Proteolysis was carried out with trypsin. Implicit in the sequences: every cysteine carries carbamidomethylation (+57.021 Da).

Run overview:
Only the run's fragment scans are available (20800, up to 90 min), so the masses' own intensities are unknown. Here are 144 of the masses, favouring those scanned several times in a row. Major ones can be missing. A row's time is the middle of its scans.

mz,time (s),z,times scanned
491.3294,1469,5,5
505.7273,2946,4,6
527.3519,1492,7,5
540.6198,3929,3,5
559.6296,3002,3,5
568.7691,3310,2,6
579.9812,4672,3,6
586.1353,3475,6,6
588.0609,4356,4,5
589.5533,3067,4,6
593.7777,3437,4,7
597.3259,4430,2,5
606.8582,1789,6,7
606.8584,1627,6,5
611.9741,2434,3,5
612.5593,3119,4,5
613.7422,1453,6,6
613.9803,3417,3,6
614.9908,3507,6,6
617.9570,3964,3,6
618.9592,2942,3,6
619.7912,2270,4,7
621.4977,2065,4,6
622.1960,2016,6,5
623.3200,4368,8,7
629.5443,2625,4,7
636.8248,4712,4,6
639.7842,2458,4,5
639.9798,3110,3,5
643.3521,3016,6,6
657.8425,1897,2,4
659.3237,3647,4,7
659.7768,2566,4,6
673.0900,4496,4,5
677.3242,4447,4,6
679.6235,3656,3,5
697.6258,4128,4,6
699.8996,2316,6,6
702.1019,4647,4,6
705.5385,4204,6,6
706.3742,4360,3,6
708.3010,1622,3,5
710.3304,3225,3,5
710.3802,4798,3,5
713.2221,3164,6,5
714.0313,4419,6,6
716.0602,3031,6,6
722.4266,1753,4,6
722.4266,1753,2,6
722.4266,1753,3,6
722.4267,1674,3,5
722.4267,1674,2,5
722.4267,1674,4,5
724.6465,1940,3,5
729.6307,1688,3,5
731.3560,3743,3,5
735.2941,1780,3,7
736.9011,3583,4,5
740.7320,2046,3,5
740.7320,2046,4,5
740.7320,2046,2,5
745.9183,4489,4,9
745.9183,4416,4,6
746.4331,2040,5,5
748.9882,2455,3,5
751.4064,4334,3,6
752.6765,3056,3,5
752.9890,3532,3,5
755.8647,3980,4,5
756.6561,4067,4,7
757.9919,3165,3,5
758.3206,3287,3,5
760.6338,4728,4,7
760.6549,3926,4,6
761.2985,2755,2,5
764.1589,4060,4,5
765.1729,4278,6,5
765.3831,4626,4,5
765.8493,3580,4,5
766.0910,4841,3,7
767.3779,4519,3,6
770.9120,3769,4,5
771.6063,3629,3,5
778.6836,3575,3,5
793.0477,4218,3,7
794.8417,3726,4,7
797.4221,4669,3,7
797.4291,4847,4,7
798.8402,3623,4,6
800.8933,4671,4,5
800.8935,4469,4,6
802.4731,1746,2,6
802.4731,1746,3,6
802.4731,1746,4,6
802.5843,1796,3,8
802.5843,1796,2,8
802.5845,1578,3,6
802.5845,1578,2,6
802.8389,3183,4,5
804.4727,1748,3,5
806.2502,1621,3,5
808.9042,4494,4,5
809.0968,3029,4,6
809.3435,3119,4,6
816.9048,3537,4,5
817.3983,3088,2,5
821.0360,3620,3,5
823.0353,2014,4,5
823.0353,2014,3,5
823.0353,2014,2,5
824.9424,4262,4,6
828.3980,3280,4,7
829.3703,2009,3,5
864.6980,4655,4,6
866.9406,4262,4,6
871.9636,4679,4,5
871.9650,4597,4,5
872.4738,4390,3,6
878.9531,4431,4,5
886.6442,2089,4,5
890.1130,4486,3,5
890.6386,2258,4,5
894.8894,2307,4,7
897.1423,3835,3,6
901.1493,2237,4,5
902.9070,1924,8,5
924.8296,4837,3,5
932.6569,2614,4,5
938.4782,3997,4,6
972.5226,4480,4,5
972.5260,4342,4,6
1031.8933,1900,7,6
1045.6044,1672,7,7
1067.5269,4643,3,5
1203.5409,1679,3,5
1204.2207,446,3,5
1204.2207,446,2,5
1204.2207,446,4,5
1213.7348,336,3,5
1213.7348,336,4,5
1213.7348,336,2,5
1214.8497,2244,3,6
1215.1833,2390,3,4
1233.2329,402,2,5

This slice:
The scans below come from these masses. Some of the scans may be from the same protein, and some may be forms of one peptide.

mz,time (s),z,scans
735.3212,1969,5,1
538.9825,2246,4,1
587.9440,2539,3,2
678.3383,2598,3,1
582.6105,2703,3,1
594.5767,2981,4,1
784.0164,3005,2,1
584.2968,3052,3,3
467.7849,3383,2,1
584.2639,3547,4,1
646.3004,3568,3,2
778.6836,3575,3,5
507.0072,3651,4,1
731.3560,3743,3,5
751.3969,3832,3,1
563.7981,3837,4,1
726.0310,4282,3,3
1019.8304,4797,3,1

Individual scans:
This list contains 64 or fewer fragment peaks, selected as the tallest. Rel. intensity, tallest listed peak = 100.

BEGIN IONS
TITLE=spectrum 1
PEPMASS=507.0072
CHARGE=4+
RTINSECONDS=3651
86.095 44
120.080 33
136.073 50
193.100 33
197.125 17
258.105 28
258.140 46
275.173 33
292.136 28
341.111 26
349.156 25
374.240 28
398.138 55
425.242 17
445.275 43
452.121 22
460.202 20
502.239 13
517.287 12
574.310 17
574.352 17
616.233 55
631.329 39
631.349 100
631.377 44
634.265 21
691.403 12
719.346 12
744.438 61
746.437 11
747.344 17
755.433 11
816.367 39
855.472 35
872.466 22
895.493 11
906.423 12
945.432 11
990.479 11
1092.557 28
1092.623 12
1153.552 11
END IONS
Candidates, best first:
* EDNGAFLSVGYQIGEAVQK (very high)
Fragment assignments: {"86.095": "L/I immonium", "120.080": "F immonium", "136.073": "Y immonium", "258.140": "y2-NH3", "275.173": "y2", "341.111": "b3-H2O", "374.240": "y3", "398.138": "b4-H2O", "445.275": "y4", "574.310": "y5", "616.233": "b6-H2O", "631.329": "y12-NH3++", "631.349": "y6", "744.438": "y7", "747.344": "b7", "816.367": "b8-H2O", "855.472": "y8-NH3", "872.466": "y8", "1092.557": "y10"}

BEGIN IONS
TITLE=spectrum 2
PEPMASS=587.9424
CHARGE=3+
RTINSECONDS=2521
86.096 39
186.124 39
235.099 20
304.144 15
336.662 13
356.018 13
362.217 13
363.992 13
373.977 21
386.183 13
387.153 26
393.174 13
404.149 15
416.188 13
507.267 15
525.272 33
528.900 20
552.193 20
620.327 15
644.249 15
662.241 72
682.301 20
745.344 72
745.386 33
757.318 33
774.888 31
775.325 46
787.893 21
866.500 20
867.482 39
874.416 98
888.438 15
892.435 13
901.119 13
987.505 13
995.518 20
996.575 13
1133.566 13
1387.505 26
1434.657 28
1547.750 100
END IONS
Candidates, best first:
* M[+15.9949]QQEEIIEGYYGASK (high)
Fragment assignments: {"86.096": "L/I immonium", "387.153": "internal QEE", "525.272": "y5", "662.241": "b5", "745.344": "y7", "757.318": "b6-H2O", "775.325": "b6"}

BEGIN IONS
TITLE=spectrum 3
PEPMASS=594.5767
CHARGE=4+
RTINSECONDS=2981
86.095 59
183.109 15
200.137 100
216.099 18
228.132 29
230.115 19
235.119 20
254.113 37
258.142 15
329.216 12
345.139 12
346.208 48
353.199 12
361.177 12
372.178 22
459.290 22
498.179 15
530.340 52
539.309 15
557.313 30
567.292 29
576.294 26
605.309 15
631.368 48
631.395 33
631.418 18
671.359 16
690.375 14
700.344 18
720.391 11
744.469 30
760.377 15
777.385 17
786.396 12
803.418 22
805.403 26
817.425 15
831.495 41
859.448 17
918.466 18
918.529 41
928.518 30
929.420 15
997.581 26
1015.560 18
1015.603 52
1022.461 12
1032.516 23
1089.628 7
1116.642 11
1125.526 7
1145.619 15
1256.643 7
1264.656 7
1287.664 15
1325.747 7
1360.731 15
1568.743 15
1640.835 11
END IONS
Candidates, best first:
* NITQPHNLNLNTPSSLTALAQK (very high)
Fragment assignments: {"86.095": "L/I immonium", "200.137": "a2", "216.099": "internal NT", "228.132": "b2", "230.115": "internal TQ", "235.119": "internal PH", "258.142": "y2-NH3", "346.208": "y3", "459.290": "y4", "530.340": "y5", "631.368": "y6", "720.391": "y14-H2O++", "744.469": "y7", "805.403": "b7", "831.495": "y8", "918.466": "b8", "918.529": "y9", "997.581": "y10-H2O", "1015.560": "y10", "1032.516": "b9", "1116.642": "y11", "1145.619": "b10", "1325.747": "y13-H2O"}

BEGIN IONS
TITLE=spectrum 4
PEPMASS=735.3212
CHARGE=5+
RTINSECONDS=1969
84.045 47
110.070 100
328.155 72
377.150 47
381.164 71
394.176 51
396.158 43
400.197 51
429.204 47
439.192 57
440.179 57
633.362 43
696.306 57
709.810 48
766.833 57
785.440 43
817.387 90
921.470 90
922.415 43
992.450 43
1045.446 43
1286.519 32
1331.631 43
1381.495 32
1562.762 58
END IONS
Candidates, best first:
* NFHYTDENGNGTTINCGGSTNSDGTHSSNGTNTLK (low)
* DFHYTDENGNGTTINCGGSTNSNGTHSSNGTNTLK (very low)
Fragment assignments, taking the likeliest candidate: {"84.045": "E-H2O immonium", "110.070": "H immonium", "381.164": "b3-H2O", "633.362": "y6", "817.387": "y16++", "921.470": "y9", "1331.631": "y13"}

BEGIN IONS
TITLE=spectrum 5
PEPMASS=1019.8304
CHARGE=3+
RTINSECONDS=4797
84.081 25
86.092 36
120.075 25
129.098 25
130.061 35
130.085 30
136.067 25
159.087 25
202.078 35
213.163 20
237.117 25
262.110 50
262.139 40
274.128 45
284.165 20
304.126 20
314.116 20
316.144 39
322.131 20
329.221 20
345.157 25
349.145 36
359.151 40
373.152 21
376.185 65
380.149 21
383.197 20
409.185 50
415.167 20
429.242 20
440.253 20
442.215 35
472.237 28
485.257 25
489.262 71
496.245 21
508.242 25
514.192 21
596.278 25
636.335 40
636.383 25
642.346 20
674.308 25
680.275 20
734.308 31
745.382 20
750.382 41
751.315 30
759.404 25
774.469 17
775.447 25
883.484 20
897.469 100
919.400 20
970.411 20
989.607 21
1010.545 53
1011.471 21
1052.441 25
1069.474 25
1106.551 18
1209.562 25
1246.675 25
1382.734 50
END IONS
Candidates, best first:
* SNFFNSASDVWTYGVGSDLLFNFINDK (high)
Fragment assignments: {"84.081": "K-NH3 immonium", "130.085": "y1-NH3", "262.139": "y2", "349.145": "b3", "359.151": "y3-NH3", "376.185": "y3", "409.185": "internal NFF", "472.237": "y4-NH3", "489.262": "y4", "636.335": "y5", "680.275": "b6-NH3", "750.382": "y6", "751.315": "b7-NH3", "1010.545": "y8", "1052.441": "b10-NH3", "1069.474": "b10"}

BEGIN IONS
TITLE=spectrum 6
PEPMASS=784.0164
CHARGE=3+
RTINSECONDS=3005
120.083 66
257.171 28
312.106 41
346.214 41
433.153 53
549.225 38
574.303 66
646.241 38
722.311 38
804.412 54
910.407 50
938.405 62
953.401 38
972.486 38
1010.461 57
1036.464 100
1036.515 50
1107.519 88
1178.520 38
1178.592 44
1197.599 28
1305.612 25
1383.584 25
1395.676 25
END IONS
Candidates, best first:
* NSCATFGAEFSAASDM[+15.9949]INNAQK (low)
Fragment assignments: {"120.083": "F immonium", "346.214": "y3", "433.153": "b4", "574.303": "y5", "972.486": "y9-CH4SO", "1036.464": "y9", "1107.519": "y10", "1383.584": "b14-H2O"}

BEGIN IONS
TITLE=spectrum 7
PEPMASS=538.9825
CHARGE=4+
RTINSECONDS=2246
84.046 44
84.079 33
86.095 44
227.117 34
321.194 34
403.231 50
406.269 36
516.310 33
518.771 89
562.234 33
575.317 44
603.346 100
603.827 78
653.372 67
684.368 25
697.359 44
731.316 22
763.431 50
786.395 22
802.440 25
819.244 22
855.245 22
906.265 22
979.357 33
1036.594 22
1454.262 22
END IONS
Candidates, best first: no confident match

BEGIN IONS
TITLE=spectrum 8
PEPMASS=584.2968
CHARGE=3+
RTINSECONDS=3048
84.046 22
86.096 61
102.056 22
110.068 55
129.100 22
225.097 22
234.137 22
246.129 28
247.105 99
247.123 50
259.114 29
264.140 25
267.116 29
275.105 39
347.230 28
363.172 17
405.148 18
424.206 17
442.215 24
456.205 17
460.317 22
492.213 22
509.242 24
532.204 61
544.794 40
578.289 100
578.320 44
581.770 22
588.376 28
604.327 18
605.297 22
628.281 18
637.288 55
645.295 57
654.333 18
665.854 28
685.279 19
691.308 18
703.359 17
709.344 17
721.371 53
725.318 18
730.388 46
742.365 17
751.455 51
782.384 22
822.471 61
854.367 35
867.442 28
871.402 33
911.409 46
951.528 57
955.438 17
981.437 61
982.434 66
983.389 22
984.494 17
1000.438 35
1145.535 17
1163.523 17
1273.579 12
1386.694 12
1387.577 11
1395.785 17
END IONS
Candidates, best first:
* QYEEIHEAYQILSK (very high)
Fragment assignments: {"84.046": "E-H2O immonium", "86.096": "L/I immonium", "102.056": "E immonium", "264.140": "a2", "275.105": "b2-NH3", "347.230": "y3", "363.172": "internal AYQ", "456.205": "b7-H2O++", "460.317": "y4", "492.213": "b8-NH3++", "509.242": "internal EEIH", "532.204": "b4-H2O", "544.794": "y9++", "578.289": "precursor-H2O+++", "588.376": "y5", "637.288": "b10-H2O++", "645.295": "b5-H2O", "665.854": "y11++", "721.371": "y12-H2O++", "730.388": "y12++", "822.471": "y7", "911.409": "b7-H2O", "951.528": "y8", "982.434": "b8-H2O", "1000.438": "b8", "1163.523": "b9", "1273.579": "b10-H2O"}

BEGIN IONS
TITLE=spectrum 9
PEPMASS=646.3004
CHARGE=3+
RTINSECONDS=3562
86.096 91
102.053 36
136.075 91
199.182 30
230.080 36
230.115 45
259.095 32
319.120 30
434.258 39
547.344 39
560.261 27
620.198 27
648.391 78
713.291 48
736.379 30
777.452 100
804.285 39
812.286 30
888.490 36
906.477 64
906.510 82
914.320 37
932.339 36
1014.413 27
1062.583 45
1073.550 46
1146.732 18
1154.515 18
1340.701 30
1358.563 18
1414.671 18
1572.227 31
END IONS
Candidates, best first:
* N[+0.9840]NWGNGCAGVEETLSSLK (low)
* NN[+0.9840]WGNGCAGVEETLSSLK (very low)
* NNWGN[+0.9840]GCAGVEETLSSLK (very low)
Fragment assignments, taking the likeliest candidate: {"86.096": "L/I immonium", "230.080": "b2", "434.258": "y4", "547.344": "y5", "648.391": "y6", "804.285": "b7", "906.477": "y8", "914.320": "b9-H2O", "932.339": "b9", "1062.583": "y10"}

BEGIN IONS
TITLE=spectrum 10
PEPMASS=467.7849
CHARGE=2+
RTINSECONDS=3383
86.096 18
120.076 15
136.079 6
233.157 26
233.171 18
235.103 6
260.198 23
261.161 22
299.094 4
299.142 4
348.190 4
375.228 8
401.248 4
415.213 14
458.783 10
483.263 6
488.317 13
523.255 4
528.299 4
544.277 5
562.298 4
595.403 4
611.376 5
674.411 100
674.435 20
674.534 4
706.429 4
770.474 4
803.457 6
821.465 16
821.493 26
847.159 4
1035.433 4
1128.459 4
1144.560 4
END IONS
Candidates, best first:
* IFSVLDLK (low)
* LFSVLDLK (low)
Fragment assignments, taking the likeliest candidate: {"86.096": "L/I immonium", "260.198": "y2", "261.161": "b2", "348.190": "b3", "375.228": "y3", "458.783": "precursor-H2O++", "488.317": "y4", "674.411": "y6", "803.457": "y7-H2O", "821.465": "y7"}

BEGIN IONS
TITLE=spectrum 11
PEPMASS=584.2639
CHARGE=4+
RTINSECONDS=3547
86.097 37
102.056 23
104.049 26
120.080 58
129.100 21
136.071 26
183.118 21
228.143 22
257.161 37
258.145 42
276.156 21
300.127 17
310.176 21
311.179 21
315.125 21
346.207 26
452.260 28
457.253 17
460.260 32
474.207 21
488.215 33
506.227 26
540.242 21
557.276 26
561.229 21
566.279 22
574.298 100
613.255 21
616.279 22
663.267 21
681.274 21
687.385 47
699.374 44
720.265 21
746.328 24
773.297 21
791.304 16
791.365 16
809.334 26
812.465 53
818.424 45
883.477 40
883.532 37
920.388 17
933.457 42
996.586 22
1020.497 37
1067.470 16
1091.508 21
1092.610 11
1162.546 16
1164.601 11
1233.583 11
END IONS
Candidates, best first:
* NSCATFGAEFSAASDMINNAQK (very high)
Fragment assignments: {"86.097": "L/I immonium", "102.056": "E immonium", "120.080": "F immonium", "257.161": "y2-H2O", "258.145": "y2-NH3", "346.207": "y3", "460.260": "y4", "474.207": "internal DMIN", "557.276": "y5-NH3", "574.298": "y5", "663.267": "b6-H2O", "681.274": "b6", "687.385": "y6", "809.334": "b8", "818.424": "y7", "933.457": "y8", "1020.497": "y9", "1091.508": "y10", "1162.546": "y11"}

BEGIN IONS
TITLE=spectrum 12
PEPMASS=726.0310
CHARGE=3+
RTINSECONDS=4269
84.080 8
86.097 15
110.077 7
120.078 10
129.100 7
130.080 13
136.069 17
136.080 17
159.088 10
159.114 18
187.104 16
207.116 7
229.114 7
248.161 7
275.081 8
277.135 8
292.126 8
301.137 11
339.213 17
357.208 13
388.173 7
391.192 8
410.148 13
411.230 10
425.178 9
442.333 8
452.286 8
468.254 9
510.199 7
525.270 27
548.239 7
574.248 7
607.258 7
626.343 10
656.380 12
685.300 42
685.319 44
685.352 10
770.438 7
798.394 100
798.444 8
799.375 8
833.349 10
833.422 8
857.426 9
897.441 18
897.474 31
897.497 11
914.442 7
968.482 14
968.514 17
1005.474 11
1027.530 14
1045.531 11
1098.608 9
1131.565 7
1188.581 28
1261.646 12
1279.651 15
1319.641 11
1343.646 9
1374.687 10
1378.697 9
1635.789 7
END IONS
Candidates, best first:
* SVLGLWNSMGYAVICGGYTK (very high)
Fragment assignments: {"84.080": "K-NH3 immonium", "86.097": "L/I immonium", "136.080": "Y immonium", "159.114": "a2", "248.161": "y2", "275.081": "internal CGG", "357.208": "b4", "411.230": "y3", "452.286": "b5-H2O", "468.254": "y4", "525.270": "y5", "656.380": "b6", "685.300": "y6", "770.438": "b7", "798.394": "y7", "897.441": "y8", "968.482": "y9", "1027.530": "b10-H2O", "1045.531": "b10", "1131.565": "y10", "1188.581": "y11", "1319.641": "y12", "1378.697": "b13"}

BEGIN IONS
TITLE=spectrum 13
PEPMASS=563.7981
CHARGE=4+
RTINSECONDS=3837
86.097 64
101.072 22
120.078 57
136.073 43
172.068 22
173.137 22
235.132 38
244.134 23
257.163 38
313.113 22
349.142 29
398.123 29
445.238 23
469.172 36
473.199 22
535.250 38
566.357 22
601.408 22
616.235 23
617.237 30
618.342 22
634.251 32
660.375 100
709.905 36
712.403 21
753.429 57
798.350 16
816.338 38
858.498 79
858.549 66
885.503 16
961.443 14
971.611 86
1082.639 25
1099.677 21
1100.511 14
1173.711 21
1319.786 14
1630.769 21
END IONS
Relative to scan 1, the neutral mass is about 227.16 Da heavier. Shifted by that mass: scan 1's y3 to 601.408 (y5 here), y6 to 858.498 (y8 here), y7 to 971.611 (y9 here).
Candidates, best first:
* EDNGAFLSVGYQIGEAVQKVK (high)
Fragment assignments: {"86.097": "L/I immonium", "101.072": "Q immonium", "257.163": "internal QK", "469.172": "b5-H2O", "601.408": "y5", "616.235": "b6-H2O", "634.251": "b6", "660.375": "y12++", "709.905": "y13++", "753.429": "y14++", "858.498": "y8", "971.611": "y9", "1082.639": "y10-NH3"}

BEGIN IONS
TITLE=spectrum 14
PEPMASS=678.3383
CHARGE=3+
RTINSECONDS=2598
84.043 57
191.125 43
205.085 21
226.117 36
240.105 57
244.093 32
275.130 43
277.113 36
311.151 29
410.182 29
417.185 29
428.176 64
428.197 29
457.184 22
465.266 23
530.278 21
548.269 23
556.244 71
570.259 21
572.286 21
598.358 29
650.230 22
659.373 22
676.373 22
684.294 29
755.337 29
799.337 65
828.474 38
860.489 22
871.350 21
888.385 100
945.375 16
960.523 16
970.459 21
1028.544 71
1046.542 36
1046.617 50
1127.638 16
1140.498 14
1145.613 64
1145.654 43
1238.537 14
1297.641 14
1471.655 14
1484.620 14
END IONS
Candidates, best first:
* AFESLKPSVSVPQSDQQDA (high)
Fragment assignments: {"205.085": "y2", "428.176": "internal PQSD", "548.269": "b5", "676.373": "b6", "684.294": "internal PQSDQQ", "871.350": "y8-NH3", "888.385": "y8", "1028.544": "b10-H2O", "1046.542": "b10", "1145.613": "b11"}

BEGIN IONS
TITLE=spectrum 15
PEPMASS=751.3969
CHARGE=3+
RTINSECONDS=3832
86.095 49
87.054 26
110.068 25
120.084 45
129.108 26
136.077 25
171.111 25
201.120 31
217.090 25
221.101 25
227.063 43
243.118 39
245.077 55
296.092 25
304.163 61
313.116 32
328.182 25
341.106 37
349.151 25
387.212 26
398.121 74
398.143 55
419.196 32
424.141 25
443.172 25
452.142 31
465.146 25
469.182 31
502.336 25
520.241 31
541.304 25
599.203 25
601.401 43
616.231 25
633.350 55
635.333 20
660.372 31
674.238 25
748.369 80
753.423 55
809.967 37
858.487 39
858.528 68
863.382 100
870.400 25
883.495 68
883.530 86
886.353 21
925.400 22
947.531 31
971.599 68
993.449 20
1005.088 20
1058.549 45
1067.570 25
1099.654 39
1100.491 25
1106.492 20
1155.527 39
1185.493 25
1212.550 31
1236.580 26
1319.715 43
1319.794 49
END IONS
Same neutral mass as scan 13, at another charge and at about the same time. Shared peaks include scan 13's y5, y9, y12++ and y14++.
Candidates, best first:
* EDNGAFLSVGYQIGEAVQKVK (very high)
Fragment assignments: {"86.095": "L/I immonium", "136.077": "Y immonium", "227.063": "b2-H2O", "245.077": "b2", "341.106": "b3-H2O", "349.151": "internal GYQ", "502.336": "y4", "601.401": "y5", "616.231": "b6-H2O", "660.372": "y12++", "753.423": "y14++", "809.967": "y15++", "883.495": "y16++", "947.531": "y18++", "971.599": "y9", "1099.654": "y10", "1319.715": "y12"}

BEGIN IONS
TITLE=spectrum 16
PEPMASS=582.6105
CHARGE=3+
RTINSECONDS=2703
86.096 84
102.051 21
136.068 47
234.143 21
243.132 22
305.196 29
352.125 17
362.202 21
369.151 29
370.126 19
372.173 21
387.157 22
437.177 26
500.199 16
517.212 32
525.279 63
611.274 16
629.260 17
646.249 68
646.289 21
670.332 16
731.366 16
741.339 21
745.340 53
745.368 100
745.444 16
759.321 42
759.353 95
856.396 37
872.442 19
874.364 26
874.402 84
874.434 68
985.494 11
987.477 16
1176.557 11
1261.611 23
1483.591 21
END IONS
Compared with scan 2, this peptide measures about 16.00 Da lighter. Shared peaks include that scan's y7. Shifted by that mass: scan 2's b5 to 646.249, b6 to 759.321.
Candidates, best first:
* MQQEEIIEGYYGASK (very high)
Fragment assignments: {"86.096": "L/I immonium", "234.143": "y2", "362.202": "y4", "372.173": "internal EEI", "517.212": "b4", "646.249": "b5", "670.332": "y6-H2O", "745.340": "y7", "759.321": "b6", "856.396": "y8-H2O", "874.402": "y8", "987.477": "y9"}

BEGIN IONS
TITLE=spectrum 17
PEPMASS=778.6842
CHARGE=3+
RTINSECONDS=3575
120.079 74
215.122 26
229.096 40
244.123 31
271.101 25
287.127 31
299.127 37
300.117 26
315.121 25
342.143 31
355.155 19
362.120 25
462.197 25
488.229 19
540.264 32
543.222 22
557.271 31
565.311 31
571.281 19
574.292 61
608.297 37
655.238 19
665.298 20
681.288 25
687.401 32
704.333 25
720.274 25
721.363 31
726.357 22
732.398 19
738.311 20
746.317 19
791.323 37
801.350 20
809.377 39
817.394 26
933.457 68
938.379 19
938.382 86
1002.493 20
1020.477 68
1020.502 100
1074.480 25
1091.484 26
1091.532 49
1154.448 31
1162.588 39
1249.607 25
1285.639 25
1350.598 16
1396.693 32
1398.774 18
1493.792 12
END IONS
The same neutral mass as scan 11, in a different charge state and at about the same time. Shared peaks include that scan's y5, y8, y9 and y10.
Candidates, best first:
* NSCATFGAEFSAASDMINNAQK (high)
Fragment assignments: {"120.079": "F immonium", "362.120": "b3", "557.271": "y5-NH3", "574.292": "y5", "720.274": "b7-H2O", "738.311": "b7", "791.323": "b8-H2O", "933.457": "y8", "938.379": "b9", "1002.493": "y9-H2O", "1020.477": "y9", "1074.480": "y10-NH3", "1091.532": "y10", "1154.448": "b11-H2O", "1162.588": "y11", "1249.607": "y12", "1396.693": "y13"}

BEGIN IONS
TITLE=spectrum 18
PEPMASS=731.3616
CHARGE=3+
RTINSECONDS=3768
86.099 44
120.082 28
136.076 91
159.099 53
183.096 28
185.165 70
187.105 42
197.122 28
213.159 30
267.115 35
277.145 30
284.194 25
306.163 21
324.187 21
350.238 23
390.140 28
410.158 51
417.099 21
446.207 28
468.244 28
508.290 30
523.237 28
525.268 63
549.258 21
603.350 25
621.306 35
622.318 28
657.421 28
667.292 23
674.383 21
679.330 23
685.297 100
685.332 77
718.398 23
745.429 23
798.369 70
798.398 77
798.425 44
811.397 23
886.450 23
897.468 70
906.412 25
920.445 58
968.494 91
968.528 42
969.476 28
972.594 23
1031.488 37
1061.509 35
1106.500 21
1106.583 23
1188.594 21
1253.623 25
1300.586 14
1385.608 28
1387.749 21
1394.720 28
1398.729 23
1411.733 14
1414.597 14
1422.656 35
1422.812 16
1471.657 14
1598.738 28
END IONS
Compared with scan 12, this peptide measures about 15.99 Da heavier. Recurring here: scan 12's y4, y5, y6, y9 and y11. Shifted by that mass: scan 12's b10 to 1061.509.
Candidates, best first:
* SVLGLWNSM[+15.9949]GYAVICGGYTK (very high)
Fragment assignments: {"86.099": "L/I immonium", "136.076": "Y immonium", "187.105": "b2", "468.244": "y4", "525.268": "y5", "667.292": "y6-H2O", "685.297": "y6", "798.369": "y7", "897.468": "y8", "968.494": "y9", "1061.509": "b10", "1188.594": "y11", "1422.656": "y13"}

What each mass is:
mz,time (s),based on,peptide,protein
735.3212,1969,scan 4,NFHYTDENGNGTTINCGGSTNSDGTHSSNGTNTLK (only a guess),"hopQ, if the peptide is right"
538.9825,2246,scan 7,unlabelled,-
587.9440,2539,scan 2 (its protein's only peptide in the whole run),M[+15.9949]QQEEIIEGYYGASK,frdC (rests on one peptide)
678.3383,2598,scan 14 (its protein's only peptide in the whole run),AFESLKPSVSVPQSDQQDA,plsX (rests on one peptide)
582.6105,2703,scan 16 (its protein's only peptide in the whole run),MQQEEIIEGYYGASK,frdC (rests on one peptide)
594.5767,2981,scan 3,NITQPHNLNLNTPSSLTALAQK,hopQ
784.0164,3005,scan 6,NSCATFGAEFSAASDM[+15.9949]INNAQK (uncertain),"a variant or close relative of hopQ, if the peptide is right"
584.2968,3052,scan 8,QYEEIHEAYQILSK,hopQ
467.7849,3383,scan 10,IFSVLDLK (I or L uncertain),Neuraminyllactose-binding hemagglutinin (A0AB36S200)
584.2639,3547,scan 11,NSCATFGAEFSAASDMINNAQK,a variant or close relative of hopQ
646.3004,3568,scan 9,N[+0.9840]NWGNGCAGVEETLSSLK (site uncertain),hopQ
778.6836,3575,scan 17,NSCATFGAEFSAASDMINNAQK,a variant or close relative of hopQ
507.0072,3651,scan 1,EDNGAFLSVGYQIGEAVQK,hopQ
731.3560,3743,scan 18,SVLGLWNSM[+15.9949]GYAVICGGYTK,hopQ
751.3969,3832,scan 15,EDNGAFLSVGYQIGEAVQKVK,hopQ
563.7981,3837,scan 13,EDNGAFLSVGYQIGEAVQKVK,hopQ
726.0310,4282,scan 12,SVLGLWNSMGYAVICGGYTK,hopQ
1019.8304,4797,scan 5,SNFFNSASDVWTYGVGSDLLFNFINDK,hopQ

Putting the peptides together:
- Scans 1, 3, 5, 8, 9, 11, 12, 13, 15, 17 and 18: 8 peptides of HopQ (hopQ, Q3KRX2) or of its close relatives. Scans 4 and 6 may belong here too.